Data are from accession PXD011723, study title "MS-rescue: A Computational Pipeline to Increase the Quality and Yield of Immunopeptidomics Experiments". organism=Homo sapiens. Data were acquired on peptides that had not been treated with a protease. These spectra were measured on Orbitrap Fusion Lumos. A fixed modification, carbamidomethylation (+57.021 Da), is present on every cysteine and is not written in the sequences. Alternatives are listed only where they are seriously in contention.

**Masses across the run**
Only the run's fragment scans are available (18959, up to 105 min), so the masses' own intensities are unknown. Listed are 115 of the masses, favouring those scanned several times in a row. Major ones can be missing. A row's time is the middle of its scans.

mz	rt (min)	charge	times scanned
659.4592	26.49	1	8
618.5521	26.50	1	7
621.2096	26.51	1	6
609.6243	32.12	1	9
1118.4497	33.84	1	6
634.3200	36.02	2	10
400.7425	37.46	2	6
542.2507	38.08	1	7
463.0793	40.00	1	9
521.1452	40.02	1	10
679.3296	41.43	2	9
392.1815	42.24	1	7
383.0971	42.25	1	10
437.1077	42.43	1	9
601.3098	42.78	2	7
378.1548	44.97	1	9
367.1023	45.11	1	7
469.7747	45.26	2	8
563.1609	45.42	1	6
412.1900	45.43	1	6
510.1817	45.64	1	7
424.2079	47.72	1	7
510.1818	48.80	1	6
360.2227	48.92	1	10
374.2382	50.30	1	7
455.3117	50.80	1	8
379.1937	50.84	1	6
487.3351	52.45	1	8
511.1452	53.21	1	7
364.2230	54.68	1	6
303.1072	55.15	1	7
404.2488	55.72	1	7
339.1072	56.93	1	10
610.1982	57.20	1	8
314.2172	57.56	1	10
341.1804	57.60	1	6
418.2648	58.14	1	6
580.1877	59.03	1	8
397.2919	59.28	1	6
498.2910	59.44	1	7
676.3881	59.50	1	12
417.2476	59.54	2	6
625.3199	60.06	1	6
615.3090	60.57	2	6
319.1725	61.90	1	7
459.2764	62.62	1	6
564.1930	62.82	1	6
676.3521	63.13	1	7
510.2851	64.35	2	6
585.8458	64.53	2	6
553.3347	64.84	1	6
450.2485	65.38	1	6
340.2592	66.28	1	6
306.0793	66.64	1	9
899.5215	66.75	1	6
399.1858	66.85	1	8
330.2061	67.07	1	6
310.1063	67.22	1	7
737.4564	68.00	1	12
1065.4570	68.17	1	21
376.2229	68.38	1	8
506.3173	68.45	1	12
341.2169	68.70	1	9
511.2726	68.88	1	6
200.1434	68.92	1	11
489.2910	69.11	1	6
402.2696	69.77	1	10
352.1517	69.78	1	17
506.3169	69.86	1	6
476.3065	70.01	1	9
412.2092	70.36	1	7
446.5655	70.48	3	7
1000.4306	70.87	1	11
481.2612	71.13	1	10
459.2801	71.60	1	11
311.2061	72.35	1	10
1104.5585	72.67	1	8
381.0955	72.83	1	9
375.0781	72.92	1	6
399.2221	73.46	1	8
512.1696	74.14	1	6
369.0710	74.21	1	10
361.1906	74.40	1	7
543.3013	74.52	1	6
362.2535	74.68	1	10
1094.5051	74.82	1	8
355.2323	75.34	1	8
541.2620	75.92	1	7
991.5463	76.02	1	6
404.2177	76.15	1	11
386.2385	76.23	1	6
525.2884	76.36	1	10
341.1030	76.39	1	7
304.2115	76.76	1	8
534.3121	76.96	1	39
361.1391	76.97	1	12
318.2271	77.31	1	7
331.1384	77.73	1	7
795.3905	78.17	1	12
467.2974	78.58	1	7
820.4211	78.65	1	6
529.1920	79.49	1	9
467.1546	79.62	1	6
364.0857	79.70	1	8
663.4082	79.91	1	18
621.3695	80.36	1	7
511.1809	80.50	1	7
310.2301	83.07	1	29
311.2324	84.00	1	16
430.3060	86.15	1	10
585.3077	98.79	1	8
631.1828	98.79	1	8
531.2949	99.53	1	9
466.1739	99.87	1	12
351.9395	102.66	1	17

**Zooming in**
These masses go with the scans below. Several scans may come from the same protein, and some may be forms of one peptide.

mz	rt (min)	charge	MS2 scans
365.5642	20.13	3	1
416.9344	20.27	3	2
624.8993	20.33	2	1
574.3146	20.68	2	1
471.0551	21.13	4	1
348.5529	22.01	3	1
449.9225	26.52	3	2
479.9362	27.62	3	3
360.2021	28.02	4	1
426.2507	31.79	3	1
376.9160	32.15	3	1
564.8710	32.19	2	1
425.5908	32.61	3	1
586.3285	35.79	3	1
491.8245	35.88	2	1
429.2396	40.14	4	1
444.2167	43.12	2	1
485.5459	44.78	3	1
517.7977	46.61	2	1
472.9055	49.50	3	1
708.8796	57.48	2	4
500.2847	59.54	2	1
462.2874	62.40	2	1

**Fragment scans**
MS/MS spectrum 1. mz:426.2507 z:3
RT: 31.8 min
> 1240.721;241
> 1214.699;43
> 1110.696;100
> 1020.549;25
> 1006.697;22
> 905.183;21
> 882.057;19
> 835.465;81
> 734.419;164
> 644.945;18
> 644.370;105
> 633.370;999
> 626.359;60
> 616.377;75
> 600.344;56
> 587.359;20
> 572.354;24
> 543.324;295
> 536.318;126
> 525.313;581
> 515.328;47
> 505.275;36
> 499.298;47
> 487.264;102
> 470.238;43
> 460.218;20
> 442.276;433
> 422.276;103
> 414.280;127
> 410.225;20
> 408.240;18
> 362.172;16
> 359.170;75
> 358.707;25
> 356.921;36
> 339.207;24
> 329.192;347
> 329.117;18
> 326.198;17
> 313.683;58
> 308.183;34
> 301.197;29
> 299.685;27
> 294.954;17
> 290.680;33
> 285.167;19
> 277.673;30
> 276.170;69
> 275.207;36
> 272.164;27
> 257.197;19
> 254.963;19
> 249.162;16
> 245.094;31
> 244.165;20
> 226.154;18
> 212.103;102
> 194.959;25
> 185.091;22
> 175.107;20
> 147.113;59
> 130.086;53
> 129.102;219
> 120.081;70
Explained peaks: y5 at 633.370; b5-H2O at 525.313; b4 at 442.276; b3 at 329.192; b5 at 543.324; y1-H2O at 129.102; y6 at 734.419; a4 at 414.280; y4 at 536.318; b6 at 644.370; y3 at 422.276; int. PN at 212.103; int. PNFK at 487.264; y7 at 835.465; a6 at 616.377; int. PNF at 359.170; immonium F at 120.081; int. FK at 276.170; b6-H2O at 626.359; y1 at 147.113; b6-H2O(2+) at 313.683; y1-NH3 at 130.086; a5 at 515.328; y2 at 275.207; a3 at 301.197; b5(2+) at 272.164; y6-H2O(2+) at 358.707; int. TPNF at 460.218; y2-H2O at 257.197
Potential peptides:
* RTAITTPNFKK | 99%
Source protein: Nucleolar and spindle-associated protein 1 (NUSAP1, Q9BXS6)

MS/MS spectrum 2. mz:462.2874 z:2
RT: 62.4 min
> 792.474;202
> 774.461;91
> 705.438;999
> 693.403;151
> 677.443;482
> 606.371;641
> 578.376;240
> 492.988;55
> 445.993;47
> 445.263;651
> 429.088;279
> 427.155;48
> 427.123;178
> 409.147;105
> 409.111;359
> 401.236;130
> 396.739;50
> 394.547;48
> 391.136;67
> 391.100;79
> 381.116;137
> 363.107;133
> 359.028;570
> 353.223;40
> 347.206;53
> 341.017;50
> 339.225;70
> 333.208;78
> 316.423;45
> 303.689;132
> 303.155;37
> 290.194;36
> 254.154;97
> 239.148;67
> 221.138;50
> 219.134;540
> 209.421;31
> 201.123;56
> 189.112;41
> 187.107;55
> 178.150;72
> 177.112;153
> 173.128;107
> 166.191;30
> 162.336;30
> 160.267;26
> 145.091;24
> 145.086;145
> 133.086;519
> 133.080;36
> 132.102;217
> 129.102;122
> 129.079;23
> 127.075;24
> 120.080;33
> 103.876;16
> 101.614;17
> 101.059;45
Explained peaks: none
Potential peptides: unassigned

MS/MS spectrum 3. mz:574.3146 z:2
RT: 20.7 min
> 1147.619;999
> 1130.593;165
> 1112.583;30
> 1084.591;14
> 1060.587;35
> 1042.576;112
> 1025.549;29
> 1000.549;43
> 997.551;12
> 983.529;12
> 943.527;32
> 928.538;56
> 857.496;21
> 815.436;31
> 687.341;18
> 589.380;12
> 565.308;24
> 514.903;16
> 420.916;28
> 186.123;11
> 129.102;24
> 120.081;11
Explained peaks: precursor at 1147.619; b10 at 1042.576; b9 at 928.538; y10 at 1000.549; y9 at 943.527; y8 at 815.436; b10-NH3 at 1025.549; precursor-H2O(2+) at 565.308; b8 at 857.496; y7 at 687.341; b5 at 589.380; y10-NH3 at 983.529; immonium F at 120.081
Potential peptides:
* FGKKKGPNANS | 99%
Source protein: Ubiquitin-like FUBI-ribosomal protein eS30 fusion protein (FAU, P62861)

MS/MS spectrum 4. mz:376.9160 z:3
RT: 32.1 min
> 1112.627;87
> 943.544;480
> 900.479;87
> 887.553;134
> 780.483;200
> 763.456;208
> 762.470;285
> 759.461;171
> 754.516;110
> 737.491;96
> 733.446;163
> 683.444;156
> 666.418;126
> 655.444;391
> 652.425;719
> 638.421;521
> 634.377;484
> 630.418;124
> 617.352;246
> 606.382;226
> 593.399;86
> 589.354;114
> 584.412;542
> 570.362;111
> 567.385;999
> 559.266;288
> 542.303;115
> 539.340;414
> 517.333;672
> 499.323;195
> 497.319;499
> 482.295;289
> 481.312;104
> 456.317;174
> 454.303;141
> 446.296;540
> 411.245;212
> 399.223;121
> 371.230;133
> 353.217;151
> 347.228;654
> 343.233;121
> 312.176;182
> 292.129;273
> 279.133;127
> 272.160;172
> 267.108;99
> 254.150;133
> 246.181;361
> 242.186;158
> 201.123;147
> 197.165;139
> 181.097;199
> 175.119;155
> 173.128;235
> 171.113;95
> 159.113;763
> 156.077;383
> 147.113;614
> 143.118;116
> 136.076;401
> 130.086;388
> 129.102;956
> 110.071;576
Explained peaks: y1-H2O at 129.102; y5 at 517.333; y3 at 347.228; y1 at 147.113; y4 at 446.296; a6 at 655.444; y1-NH3 at 130.086; y2 at 246.181; b4-NH3 at 482.295; b4 at 499.323; int. AVT at 272.160; y7 at 759.461; b2 at 242.186; b6 at 683.444; y8 at 887.553; y7-H2O(2+) at 371.230; int. AVT-H2O at 254.150; b6-NH3 at 666.418; y6 at 630.418; b4-H2O at 481.312
Potential peptides:
* KIKEIAVTVK | 99%
Source protein: T-complex protein 1 subunit eta (CCT7, Q99832)
Further peaks fit a co-eluting peptide: SVYQIKVHR (3+, m/z 377.22): y1 at 175.119; y2 at 312.176; y3 at 411.245; y4 at 539.340; y5 at 652.425; y6 at 780.483; y7 at 943.544

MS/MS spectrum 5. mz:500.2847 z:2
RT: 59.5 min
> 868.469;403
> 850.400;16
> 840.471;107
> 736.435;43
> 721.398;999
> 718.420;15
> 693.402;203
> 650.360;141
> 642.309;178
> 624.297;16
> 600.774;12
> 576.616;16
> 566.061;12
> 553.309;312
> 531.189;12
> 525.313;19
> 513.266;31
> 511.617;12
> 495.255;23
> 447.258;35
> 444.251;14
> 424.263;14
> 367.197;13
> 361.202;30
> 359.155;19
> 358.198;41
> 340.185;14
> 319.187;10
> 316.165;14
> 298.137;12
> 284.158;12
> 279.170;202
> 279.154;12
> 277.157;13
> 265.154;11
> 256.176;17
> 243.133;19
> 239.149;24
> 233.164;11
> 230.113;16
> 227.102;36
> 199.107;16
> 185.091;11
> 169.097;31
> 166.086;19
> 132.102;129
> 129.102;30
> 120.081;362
Explained peaks: b7 at 721.398; b8 at 868.469; immonium F at 120.081; b5 at 553.309; a7 at 693.402; y2 at 279.170; b6 at 650.360; y1 at 132.102; a8 at 840.471; int. EP at 227.102; y4 at 447.258; int. PA at 169.097; b7(2+) at 361.202; b2-NH3 at 239.149; a5 at 525.313; b2 at 256.176; int. EP-CO at 199.107; int. PAF at 316.165; b4 at 424.263; b5(2+) at 277.157; int. PAE at 298.137
Potential peptides:
* VRPAEPAFL | 99%
Source protein: Uncharacterized protein KIAA1143 (KIAA1143, Q96AT1)

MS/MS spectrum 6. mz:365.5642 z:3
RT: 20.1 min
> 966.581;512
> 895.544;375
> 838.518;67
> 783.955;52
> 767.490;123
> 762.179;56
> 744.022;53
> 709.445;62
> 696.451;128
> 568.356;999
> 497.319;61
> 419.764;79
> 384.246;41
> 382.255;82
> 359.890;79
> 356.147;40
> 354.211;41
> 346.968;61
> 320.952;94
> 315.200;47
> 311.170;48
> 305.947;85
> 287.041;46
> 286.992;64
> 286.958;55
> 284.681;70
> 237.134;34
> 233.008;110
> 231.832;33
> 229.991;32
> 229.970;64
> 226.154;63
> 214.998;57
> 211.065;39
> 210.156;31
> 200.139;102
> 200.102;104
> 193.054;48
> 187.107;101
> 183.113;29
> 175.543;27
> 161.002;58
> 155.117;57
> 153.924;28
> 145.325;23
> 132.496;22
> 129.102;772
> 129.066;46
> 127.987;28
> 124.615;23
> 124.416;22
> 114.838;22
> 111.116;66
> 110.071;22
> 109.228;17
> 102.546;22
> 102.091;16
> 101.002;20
Explained peaks: y5 at 568.356; y10 at 966.581; y9 at 895.544; y6 at 696.451; y7 at 767.490; int. AGA at 200.102; b2 at 200.139; y2 at 187.107; int. KPR at 382.255; y8(2+) at 419.764; precursor-NH3(3+) at 359.890; y5(2+) at 284.681; y8 at 838.518; int. KP at 226.154; b4-NH3 at 311.170; y3 at 315.200; int. AG at 129.066; y7(2+) at 384.246; b2-NH3 at 183.113
Potential peptides:
* KAGAAKPRKPA | 99%
Source protein: Histone H1.3 (H1-3, P16402)

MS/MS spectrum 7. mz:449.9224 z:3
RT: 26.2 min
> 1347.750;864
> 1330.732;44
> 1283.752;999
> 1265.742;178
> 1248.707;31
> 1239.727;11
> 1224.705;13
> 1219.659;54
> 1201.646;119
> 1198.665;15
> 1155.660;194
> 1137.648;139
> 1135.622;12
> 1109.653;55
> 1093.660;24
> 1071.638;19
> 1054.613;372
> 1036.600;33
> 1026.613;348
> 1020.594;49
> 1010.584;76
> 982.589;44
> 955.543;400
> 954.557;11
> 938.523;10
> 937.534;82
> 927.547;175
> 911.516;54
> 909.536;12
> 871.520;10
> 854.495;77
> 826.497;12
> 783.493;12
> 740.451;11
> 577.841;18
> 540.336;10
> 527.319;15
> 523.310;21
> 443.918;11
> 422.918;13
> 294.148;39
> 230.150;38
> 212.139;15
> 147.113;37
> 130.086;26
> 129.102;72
Explained peaks: precursor at 1347.750; b8 at 955.543; b9 at 1054.613; a9 at 1026.613; a8 at 927.547; b10-CH4SO at 1137.648; b10 at 1201.646; b8-H2O at 937.534; b7 at 854.495; y1-H2O at 129.102; y2 at 294.148; y2-CH4SO at 230.150; y1 at 147.113; b9-H2O at 1036.600; y1-NH3 at 130.086; b4-NH3 at 523.310; a7 at 826.497; precursor-H2O(3+) at 443.918; b6 at 740.451; b4 at 540.336; b8-NH3 at 938.523
Potential peptides:
* RIRNISNTVM[Oxidation]K | 99%
Source protein: Heat shock 70 kDa protein 14 (HSPA14, Q0VDF9)

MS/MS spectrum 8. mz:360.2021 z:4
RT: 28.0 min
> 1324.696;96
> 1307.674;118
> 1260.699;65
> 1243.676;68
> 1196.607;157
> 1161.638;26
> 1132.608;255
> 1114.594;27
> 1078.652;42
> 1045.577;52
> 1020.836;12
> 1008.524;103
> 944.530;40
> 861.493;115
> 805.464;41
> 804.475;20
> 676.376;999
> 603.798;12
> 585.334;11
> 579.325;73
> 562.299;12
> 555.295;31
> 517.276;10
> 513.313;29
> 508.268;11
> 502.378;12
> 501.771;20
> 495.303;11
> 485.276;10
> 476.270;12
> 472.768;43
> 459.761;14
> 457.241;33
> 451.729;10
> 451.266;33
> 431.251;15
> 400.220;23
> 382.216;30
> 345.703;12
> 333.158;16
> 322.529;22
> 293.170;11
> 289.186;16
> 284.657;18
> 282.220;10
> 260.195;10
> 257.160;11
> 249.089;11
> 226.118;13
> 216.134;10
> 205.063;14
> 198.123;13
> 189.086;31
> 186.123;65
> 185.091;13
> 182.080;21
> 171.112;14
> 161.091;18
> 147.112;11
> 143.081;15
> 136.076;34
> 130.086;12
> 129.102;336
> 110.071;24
Explained peaks: y5 at 676.376; y10-CH4SO at 1132.608; y10 at 1196.607; y11-NH3 at 1307.674; y7 at 861.493; y8 at 1008.524; y11 at 1324.696; y4 at 579.325; int. GK at 186.123; y11-CH4SO at 1260.699; y9-CH4SO at 1045.577; y8-CH4SO at 944.530; immonium Y at 136.076; y3 at 451.266; int. ST at 189.086; y9(2+) at 555.295; int. PQR at 382.216; y1 at 182.080; y6 at 804.475; int. ST-CO at 161.091; int. M[Oxidation]GK at 333.158; y7(2+) at 431.251; int. M[Oxidation]G at 205.063; int. PQ at 226.118; int. PQ-CO at 198.123; y4-NH3 at 562.299; int. TM[Oxidation] at 249.089; int. PQRL at 495.303; int. KS at 216.134
Potential peptides:
* IKSTM[Oxidation]GKPQRLY | 99%
Source protein: Large ribosomal subunit protein uL1 (RPL10A, P62906)

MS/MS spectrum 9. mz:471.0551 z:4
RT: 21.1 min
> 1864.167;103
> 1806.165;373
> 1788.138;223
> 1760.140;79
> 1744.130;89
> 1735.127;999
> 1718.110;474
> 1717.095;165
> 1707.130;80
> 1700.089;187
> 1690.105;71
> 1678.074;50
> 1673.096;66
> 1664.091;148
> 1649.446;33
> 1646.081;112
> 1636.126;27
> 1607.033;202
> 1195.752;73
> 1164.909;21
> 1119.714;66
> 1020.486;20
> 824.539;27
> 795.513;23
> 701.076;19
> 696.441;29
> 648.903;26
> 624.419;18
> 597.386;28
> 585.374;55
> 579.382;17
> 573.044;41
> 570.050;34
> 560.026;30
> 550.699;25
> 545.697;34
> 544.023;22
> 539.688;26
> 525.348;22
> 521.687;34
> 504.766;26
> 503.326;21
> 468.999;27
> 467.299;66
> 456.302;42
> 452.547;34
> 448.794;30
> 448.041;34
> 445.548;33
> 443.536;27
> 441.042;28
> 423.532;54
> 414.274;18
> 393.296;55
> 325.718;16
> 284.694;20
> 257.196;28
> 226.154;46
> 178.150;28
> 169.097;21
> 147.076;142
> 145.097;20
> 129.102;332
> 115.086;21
Explained peaks: b16 at 1735.127; b16-NH3 at 1718.110; b17 at 1806.165; b15 at 1664.091; y2 at 147.076; b15-H2O at 1646.081; a16 at 1707.130; y12 at 1195.752; int. PK at 226.154; b8(2+) at 456.302; b14(3+) at 521.687; int. KK at 257.196; y16-H2O(2+) at 824.539; y13(2+) at 648.903; int. PA at 169.097; b5-NH3(2+) at 284.694
Potential peptides:
* KSIKKTPKKVKKPATAAG | 90%
Source protein: Histone H1.3 (H1-3, P16402)

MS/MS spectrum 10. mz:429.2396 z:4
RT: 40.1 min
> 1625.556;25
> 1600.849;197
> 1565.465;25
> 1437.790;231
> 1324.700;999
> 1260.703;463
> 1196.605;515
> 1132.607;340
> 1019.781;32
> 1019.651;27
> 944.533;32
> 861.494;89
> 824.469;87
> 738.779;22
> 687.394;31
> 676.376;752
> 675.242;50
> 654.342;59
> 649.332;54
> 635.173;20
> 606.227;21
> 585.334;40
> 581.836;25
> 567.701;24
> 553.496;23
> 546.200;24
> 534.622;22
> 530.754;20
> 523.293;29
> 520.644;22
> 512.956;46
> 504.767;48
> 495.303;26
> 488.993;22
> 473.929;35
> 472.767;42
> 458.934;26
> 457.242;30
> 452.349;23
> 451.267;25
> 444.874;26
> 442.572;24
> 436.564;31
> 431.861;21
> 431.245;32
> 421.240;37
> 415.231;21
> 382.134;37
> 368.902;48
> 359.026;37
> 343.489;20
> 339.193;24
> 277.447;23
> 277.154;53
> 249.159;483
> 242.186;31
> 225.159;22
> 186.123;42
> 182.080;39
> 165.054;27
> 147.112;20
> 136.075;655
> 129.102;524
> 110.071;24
Against scan 8, this peptide measures about 276.15 Da heavier. Recurring here: scan 8's y1, y3, y5, y7, y7(2+), y10 and y11.
Explained peaks: y11 at 1324.700; y5 at 676.376; immonium Y at 136.075; y10 at 1196.605; a2 at 249.159; y11-CH4SO at 1260.703; y10-CH4SO at 1132.607; y12 at 1437.790; y13 at 1600.849; y7 at 861.494; y11-NH3(2+) at 654.342; b2 at 277.154; y8(2+) at 504.767; y8-CH4SO(2+) at 472.767; int. GK at 186.123; y1 at 182.080; b12(3+) at 473.929; y8-CH4SO at 944.533; y7(2+) at 431.245; int. IK at 242.186; int. PQRL at 495.303; y3 at 451.267
Potential peptides:
* LYIKSTM[Oxidation]GKPQRLY | 98%
Source protein: Large ribosomal subunit protein uL1 (RPL10A, P62906)

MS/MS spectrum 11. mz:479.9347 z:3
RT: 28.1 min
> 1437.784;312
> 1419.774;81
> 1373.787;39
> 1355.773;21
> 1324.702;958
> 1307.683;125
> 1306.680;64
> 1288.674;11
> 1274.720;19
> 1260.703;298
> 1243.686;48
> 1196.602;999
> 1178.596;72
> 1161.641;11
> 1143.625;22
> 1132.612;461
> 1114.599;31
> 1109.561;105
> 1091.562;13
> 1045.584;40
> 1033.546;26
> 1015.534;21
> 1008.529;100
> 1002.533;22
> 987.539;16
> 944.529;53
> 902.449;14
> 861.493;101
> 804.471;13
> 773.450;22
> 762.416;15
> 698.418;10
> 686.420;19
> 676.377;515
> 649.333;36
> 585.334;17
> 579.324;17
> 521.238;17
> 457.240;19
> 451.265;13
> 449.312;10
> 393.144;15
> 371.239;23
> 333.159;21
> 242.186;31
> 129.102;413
Same neutral mass as scan 8, in a different charge state and at about the same time. The peaks in common include scan 8's y3, y4, y5, y6, y7, y8, y10 and y11.
Explained peaks: y10 at 1196.602; y11 at 1324.702; y5 at 676.377; y10-CH4SO at 1132.612; precursor at 1437.784; y11-CH4SO at 1260.703; y11-NH3 at 1307.683; y7 at 861.493; y8 at 1008.529; y10-H2O at 1178.596; y11-H2O at 1306.680; y8-CH4SO at 944.529; y9-CH4SO at 1045.584; b2 at 242.186; b10 at 1143.625; int. M[Oxidation]GK at 333.159; y4 at 579.324; b7 at 762.416; int. STM[Oxidation]G at 393.144; y3 at 451.265; y9-H2O at 1091.562; y6 at 804.471; b7-CH4SO at 698.418
Potential peptides:
* IKSTM[Oxidation]GKPQRLY | 99%
Source protein: Large ribosomal subunit protein uL1 (RPL10A, P62906)

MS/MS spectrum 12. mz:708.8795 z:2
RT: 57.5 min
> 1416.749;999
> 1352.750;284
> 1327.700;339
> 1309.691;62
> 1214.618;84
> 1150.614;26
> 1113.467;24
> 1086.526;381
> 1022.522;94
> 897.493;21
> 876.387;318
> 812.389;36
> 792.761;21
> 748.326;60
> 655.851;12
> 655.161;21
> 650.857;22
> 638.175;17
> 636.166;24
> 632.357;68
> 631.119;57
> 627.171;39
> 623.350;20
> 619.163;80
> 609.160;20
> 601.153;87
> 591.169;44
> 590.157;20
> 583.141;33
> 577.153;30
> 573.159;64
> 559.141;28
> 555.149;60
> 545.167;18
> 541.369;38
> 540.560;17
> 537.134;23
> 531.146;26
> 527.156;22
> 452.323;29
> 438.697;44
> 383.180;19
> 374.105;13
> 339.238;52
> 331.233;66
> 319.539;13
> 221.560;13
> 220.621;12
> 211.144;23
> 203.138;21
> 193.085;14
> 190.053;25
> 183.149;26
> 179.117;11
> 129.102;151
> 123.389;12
Explained peaks: precursor at 1416.749; b9 at 1086.526; b11 at 1327.700; b7 at 876.387; b9-CH4SO at 1022.522; b10 at 1214.618; y3 at 331.233; b11-H2O at 1309.691; b6 at 748.326; int. PIK at 339.238; b7(2+) at 438.697; y5 at 541.369; b7-CH4SO at 812.389; int. PIKL at 452.323; b10-CH4SO at 1150.614; b1 at 190.053; y2 at 203.138
Potential peptides:
* [Acetyl]-M[Oxidation]DTSRVQPIKLA | 95%
Source protein: Small ribosomal subunit protein eS28 (RPS28, P62857)

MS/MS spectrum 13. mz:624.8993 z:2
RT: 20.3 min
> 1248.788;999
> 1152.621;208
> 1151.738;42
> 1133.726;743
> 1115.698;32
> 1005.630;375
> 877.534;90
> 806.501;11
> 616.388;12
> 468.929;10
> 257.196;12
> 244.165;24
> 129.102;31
Explained peaks: precursor at 1248.788; b11 at 1133.726; b10 at 1005.630; b9 at 877.534; y2 at 244.165; int. KK at 257.196; precursor-NH3(2+) at 616.388; b8 at 806.501
Potential peptides:
* KPRKPAGAAKKP | 90%
Source protein: Histone H1.3 (H1-3, P16402)

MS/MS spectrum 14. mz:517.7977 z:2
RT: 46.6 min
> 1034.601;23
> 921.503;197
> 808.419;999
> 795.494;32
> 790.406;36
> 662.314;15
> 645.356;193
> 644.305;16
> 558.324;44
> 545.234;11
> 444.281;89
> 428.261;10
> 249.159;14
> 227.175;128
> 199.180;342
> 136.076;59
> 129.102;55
Explained peaks: y7 at 808.419; a2 at 199.180; y8 at 921.503; y6 at 645.356; b2 at 227.175; y4 at 444.281; immonium Y at 136.076; y1-H2O at 129.102; y5 at 558.324; y7-H2O at 790.406
Potential peptides:
* LLYSNPTVK | 99%
Source protein: Nuclear pore complex protein Nup85 (NUP85, Q9BW27)

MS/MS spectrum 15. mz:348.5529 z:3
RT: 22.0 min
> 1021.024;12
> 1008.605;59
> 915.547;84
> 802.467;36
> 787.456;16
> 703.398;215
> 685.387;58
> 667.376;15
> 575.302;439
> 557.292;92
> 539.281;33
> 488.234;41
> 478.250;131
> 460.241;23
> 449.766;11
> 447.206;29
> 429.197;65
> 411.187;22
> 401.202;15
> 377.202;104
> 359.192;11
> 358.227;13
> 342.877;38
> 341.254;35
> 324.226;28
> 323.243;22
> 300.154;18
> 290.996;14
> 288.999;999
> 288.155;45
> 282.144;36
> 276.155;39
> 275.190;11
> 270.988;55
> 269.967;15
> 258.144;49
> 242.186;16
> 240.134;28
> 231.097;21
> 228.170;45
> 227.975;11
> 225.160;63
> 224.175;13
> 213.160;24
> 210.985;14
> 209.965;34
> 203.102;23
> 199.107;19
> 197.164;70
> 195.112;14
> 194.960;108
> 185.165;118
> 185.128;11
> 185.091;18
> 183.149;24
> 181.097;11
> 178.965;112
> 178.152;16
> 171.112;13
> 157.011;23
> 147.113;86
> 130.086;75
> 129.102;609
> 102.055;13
Explained peaks: y1-H2O at 129.102; y5 at 575.302; y6 at 703.398; y4 at 478.250; y3 at 377.202; y5-H2O at 557.292; y1 at 147.113; y8 at 915.547; y1-NH3 at 130.086; int. PTTE at 429.197; b2-NH3 at 225.160; y6-H2O at 685.387; y2-H2O at 258.144; y5(2+) at 288.155; y2 at 276.155; precursor-NH3(3+) at 342.877; int. PTT-H2O at 282.144; y7 at 802.467; b3 at 341.254; b3-NH3 at 324.226; y4-H2O at 460.241; b3-H2O at 323.243; int. PTT at 300.154; b2 at 242.186; b2-H2O at 224.175; immonium E at 102.055; y3-H2O at 359.192; y8-NH3(2+) at 449.766; b5-NH3(2+) at 275.190
Potential peptides:
* KLVKPTTEK | 99%
Source protein: Ubiquitin-like modifier-activating enzyme 6 (UBA6, A0AVT1)

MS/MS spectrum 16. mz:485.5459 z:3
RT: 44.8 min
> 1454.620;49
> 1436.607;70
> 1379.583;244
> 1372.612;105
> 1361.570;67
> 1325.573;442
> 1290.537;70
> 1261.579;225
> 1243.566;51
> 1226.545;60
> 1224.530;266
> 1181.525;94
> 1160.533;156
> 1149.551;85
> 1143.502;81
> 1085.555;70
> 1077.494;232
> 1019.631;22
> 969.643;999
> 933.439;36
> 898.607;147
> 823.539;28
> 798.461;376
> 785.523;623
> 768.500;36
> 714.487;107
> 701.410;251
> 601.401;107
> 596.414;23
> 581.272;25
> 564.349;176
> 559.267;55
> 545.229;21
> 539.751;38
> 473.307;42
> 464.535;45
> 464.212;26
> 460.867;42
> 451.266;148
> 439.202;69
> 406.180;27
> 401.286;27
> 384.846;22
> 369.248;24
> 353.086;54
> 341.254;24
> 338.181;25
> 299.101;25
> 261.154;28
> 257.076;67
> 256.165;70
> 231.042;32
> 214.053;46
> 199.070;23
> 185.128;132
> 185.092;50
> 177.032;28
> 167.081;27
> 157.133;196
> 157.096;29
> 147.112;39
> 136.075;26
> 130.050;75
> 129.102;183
Explained peaks: none
Potential peptides: no peptide assigned
Some peaks fit a peptide that may have been co-isolated: ALAIKVLNK (2+, m/z 485.33): y1 at 147.112; b2 at 185.128; b3 at 256.165; y2 at 261.154; b4 at 369.248; y4 at 473.307; b6 at 596.414; y5 at 601.401; y6 at 714.487; y7 at 785.523; b8 at 823.539; y8 at 898.607

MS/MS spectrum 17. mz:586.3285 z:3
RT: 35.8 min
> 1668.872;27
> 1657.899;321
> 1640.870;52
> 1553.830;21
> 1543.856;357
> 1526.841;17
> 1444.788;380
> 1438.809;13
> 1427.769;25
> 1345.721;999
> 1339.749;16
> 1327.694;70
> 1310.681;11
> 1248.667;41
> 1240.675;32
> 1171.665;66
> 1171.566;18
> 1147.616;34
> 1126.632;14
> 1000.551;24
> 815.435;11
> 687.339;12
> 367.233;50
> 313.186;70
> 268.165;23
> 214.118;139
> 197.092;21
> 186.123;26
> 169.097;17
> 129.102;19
Compared with scan 3, this peptide measures about 609.35 Da heavier. Shared peaks include that scan's y7, y8 and y10.
Explained peaks: y13 at 1345.721; y14 at 1444.788; y15 at 1543.856; y16 at 1657.899; b2 at 214.118; b3 at 313.186; y16-NH3 at 1640.870; y12 at 1248.667; y11 at 1147.616; a2 at 186.123; y14-NH3 at 1427.769; y10 at 1000.551; b2-NH3 at 197.092; y15-NH3 at 1526.841; y7 at 687.339; y8 at 815.435
Potential peptides:
* VNVVPTFGKKKGPNANS | 99%
Source protein: Ubiquitin-like FUBI-ribosomal protein eS30 fusion protein (FAU, P62861)

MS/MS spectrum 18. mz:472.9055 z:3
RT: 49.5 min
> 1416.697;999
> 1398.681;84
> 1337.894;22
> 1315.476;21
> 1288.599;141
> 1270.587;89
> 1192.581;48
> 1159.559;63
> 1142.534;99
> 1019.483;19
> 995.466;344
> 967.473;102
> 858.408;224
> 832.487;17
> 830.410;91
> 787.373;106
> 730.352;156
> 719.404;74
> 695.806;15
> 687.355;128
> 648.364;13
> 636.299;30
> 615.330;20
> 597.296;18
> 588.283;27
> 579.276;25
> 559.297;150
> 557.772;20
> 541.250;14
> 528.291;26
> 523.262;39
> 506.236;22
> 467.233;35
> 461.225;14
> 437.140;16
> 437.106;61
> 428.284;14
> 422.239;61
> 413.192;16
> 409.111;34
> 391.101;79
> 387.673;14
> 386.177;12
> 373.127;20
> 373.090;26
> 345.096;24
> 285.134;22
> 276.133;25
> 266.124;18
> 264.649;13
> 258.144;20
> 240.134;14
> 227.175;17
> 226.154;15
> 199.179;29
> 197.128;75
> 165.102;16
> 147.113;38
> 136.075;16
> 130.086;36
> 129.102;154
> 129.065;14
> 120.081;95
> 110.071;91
Explained peaks: precursor at 1416.697; b9 at 995.466; b8 at 858.408; b6 at 730.352; y1-H2O at 129.102; y4 at 559.297; y6 at 687.355; b7 at 787.373; a9 at 967.473; b10 at 1142.534; immonium F at 120.081; a8 at 830.410; immonium H at 110.071; b11 at 1270.587; a2 at 197.128; y3 at 422.239; y10 at 1192.581; y9(2+) at 523.262; y1 at 147.113; y1-NH3 at 130.086; precursor-NH3(3+) at 467.233; y10-NH3(2+) at 588.283; b4 at 528.291; int. FQ at 276.133; int. FRSD at 506.236; int. HF at 285.134; y2-NH3 at 258.144; int. GAH at 266.124; int. HFQ at 413.192; int. GA at 129.065; b4(2+) at 264.649
Potential peptides:
* [Gln->pyro-Glu]-QIFRSDGAHFQK | 99%
Source protein: Intraflagellar transport protein 27 homolog (IFT27, Q9BW83)

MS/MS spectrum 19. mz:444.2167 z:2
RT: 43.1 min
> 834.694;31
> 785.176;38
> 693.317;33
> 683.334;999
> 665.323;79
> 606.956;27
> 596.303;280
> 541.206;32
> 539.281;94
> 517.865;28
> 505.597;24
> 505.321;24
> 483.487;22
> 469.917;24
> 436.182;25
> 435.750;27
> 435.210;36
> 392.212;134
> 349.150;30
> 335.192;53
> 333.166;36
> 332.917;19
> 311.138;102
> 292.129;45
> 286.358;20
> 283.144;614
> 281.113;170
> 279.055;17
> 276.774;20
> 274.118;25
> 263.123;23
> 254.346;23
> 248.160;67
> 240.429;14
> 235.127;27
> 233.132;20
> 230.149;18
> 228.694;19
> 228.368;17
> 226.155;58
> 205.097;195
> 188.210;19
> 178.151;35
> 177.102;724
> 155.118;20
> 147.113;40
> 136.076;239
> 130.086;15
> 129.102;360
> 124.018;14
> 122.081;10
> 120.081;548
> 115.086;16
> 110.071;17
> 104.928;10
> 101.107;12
Explained peaks: y7 at 683.334; a2 at 177.102; immonium F at 120.081; y1-H2O at 129.102; y6 at 596.303; b2 at 205.097; y4 at 392.212; y5 at 539.281; y7-H2O at 665.323; y2 at 248.160; y3 at 335.192; b3 at 292.129; y1 at 147.113; precursor-H2O(2+) at 435.210; y7-H2O(2+) at 333.166; b4 at 349.150; b3-H2O at 274.118; y2-H2O at 230.149; y1-NH3 at 130.086; immonium K at 101.107
Potential peptides:
* GFSGFGSTK | 99%
Source protein: Zinc finger matrin-type protein 2 (ZMAT2, Q96NC0)

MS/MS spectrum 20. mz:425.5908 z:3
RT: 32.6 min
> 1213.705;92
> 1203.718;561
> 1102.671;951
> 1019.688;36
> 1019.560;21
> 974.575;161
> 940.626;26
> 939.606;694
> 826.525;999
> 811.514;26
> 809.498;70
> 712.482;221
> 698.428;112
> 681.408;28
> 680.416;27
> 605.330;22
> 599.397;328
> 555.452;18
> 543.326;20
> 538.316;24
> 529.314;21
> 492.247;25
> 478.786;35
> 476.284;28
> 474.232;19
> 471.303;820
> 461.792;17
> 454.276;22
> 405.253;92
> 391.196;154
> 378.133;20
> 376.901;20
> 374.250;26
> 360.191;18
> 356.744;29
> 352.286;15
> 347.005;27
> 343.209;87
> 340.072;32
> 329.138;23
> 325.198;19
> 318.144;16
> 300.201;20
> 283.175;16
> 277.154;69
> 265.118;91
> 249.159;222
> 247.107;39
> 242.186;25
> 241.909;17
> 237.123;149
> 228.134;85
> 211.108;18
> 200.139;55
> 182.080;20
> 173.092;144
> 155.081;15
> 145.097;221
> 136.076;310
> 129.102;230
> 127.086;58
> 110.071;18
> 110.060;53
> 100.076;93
Explained peaks: y7 at 826.525; y9 at 1102.671; y4 at 471.303; y8 at 939.606; y10 at 1203.718; y5 at 599.397; immonium Y at 136.076; y1-H2O at 129.102; int. YI-CO at 249.159; y6 at 712.482; a2 at 145.097; int. YIN at 391.196; int. TY-CO at 237.123; b2 at 173.092; y7-NH3(2+) at 405.253; int. TY at 265.118; int. IN at 228.134; y7-NH3 at 809.498; int. YI at 277.154; int. IN-CO at 200.139; int. TY-H2O at 247.107; y6(2+) at 356.744; y3 at 374.250; int. TYIN at 492.247; int. LK at 242.186; y4-NH3 at 454.276; y5(2+) at 300.201; y9-NH3(2+) at 543.326; int. PAR at 325.198; y8-NH3(2+) at 461.792; b3-H2O at 318.144; b2-H2O at 155.081
Potential peptides:
* ATYINLKPARK | 99%
Source protein: CUE domain-containing protein 2 (CUEDC2, Q9H467)

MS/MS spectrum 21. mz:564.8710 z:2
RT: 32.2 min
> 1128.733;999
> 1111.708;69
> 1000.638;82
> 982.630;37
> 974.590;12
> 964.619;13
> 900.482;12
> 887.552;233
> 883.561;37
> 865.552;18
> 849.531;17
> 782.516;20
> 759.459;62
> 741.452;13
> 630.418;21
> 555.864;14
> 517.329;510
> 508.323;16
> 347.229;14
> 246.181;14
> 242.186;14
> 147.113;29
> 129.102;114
The same neutral mass as scan 4, at another charge and at about the same time. The peaks in common include scan 4's b2, y1, y2, y3, y5, y6, y7 and y8.
Explained peaks: precursor at 1128.733; y5 at 517.329; y8 at 887.552; y1-H2O at 129.102; y9 at 1000.638; y7 at 759.459; b8 at 883.561; b9 at 982.630; y1 at 147.113; y6 at 630.418; b7 at 782.516; b8-H2O at 865.552; b2 at 242.186; precursor-H2O(2+) at 555.864; y3 at 347.229; y2 at 246.181; b9-H2O at 964.619; y7-H2O at 741.452
Potential peptides:
* KIKEIAVTVK | 99%
Source protein: T-complex protein 1 subunit eta (CCT7, Q99832)

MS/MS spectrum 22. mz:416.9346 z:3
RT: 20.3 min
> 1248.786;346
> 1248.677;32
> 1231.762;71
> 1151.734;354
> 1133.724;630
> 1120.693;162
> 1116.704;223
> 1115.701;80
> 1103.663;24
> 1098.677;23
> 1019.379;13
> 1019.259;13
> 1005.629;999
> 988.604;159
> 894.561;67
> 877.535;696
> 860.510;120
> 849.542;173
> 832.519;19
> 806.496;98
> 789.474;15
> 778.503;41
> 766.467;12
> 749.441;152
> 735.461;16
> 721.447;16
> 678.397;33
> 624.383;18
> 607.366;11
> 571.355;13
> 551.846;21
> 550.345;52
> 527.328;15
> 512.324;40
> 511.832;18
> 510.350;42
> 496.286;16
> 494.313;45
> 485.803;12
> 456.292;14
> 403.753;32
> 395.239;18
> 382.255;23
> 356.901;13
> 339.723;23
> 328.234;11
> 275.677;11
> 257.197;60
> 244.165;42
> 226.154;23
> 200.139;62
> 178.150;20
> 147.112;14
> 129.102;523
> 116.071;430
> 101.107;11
The same neutral mass as scan 13, at another charge and at about the same time. Shared peaks include scan 13's b8, b9, b10, b11 and y2.
Explained peaks: b10 at 1005.629; b9 at 877.535; b11 at 1133.724; y1 at 116.071; precursor at 1248.786; b11-NH3 at 1116.704; a9 at 849.542; y11 at 1120.693; b10-NH3 at 988.604; b9-NH3 at 860.510; b8 at 806.496; int. AK at 200.139; int. KK at 257.197; int. PRKPA at 550.345; b10-H2O(2+) at 494.313; y2 at 244.165; b4 at 510.350; a8 at 778.503; y10(2+) at 512.324; b8(2+) at 403.753; y11-NH3 at 1103.663; b6(2+) at 339.723; b3 at 382.255; b2 at 226.154; b8-NH3(2+) at 395.239; b7 at 735.461; int. PAGAAK at 496.286; b8-NH3 at 789.474; y6 at 571.355; a1 at 101.107; int. AKK at 328.234; int. PRKPAG at 607.366
Potential peptides:
* KPRKPAGAAKKP | 99%
Source protein: Histone H1.3 (H1-3, P16402)

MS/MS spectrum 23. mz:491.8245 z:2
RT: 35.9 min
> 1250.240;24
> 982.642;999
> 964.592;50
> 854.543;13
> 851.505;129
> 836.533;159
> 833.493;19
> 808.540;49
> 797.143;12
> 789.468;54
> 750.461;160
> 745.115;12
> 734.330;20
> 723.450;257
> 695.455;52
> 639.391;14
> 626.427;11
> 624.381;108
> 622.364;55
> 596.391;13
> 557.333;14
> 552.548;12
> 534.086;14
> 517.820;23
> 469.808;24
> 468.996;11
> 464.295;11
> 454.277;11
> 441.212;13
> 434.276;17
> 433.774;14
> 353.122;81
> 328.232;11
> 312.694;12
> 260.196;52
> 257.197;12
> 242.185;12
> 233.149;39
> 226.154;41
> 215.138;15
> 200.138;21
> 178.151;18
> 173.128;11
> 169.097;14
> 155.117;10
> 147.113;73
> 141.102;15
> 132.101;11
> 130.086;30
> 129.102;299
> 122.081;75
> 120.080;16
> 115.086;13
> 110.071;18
Explained peaks: precursor at 982.642; y1-H2O at 129.102; b7 at 723.450; b8 at 836.533; b6 at 624.381; y1 at 147.113; y2 at 260.196; a7 at 695.455; a8 at 808.540; y1-NH3 at 130.086; b6(2+) at 312.694; y2-H2O at 242.185; b4 at 454.277; y6 at 626.427; a2 at 173.128
Potential peptides:
* TVRPVAVLK | 60%
* RPLSAVVLK | 40%
Source protein: Leukocyte receptor cluster member 8 (LENG8, Q96PV6), if the peptide is right

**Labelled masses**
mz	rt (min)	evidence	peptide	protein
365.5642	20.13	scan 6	KAGAAKPRKPA	H1-3
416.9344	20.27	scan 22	KPRKPAGAAKKP	H1-3
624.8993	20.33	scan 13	KPRKPAGAAKKP	H1-3
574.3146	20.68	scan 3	FGKKKGPNANS	FAU
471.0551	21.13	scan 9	KSIKKTPKKVKKPATAAG	H1-3
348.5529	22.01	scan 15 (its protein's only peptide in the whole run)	KLVKPTTEK	UBA6 (rests on one peptide)
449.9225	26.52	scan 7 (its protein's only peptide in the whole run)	RIRNISNTVM[Oxidation]K	HSPA14 (rests on one peptide)
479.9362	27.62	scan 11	IKSTM[Oxidation]GKPQRLY	RPL10A
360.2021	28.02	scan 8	IKSTM[Oxidation]GKPQRLY	RPL10A
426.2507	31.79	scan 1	RTAITTPNFKK	NUSAP1
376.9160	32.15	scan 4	KIKEIAVTVK	CCT7
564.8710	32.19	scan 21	KIKEIAVTVK	CCT7
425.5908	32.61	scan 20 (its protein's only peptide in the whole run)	ATYINLKPARK	CUEDC2 (rests on one peptide)
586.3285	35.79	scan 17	VNVVPTFGKKKGPNANS	FAU
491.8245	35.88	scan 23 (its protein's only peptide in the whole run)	TVRPVAVLK (uncertain)	LENG8, if the peptide is right (rests on one peptide)
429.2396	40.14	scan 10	LYIKSTM[Oxidation]GKPQRLY	RPL10A
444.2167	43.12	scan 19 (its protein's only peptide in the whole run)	GFSGFGSTK	ZMAT2 (rests on one peptide)
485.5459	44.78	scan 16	no label	-
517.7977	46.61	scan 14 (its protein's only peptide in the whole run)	LLYSNPTVK	NUP85 (rests on one peptide)
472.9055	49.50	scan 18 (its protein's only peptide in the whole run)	[Gln->pyro-Glu]-QIFRSDGAHFQK	IFT27 (rests on one peptide)
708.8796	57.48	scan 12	[Acetyl]-M[Oxidation]DTSRVQPIKLA	RPS28
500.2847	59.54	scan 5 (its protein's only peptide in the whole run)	VRPAEPAFL	KIAA1143 (rests on one peptide)
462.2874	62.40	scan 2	no label	-

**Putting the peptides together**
- Scans 3 and 17: 2 peptides of Ubiquitin-like FUBI-ribosomal protein eS30 fusion protein (FAU, P62861). These scans cover residues 117-133 of its 133 residues.
- Scans 6, 9, 13 and 22: 3 peptides of Histone H1.3 (H1-3, P16402). These scans cover residues 123-139 and 150-167 of its 221 residues.
- Scans 8, 10 and 11: 2 peptides of Large ribosomal subunit protein uL1 (RPL10A, P62906). These scans cover residues 204-217 of its 217 residues.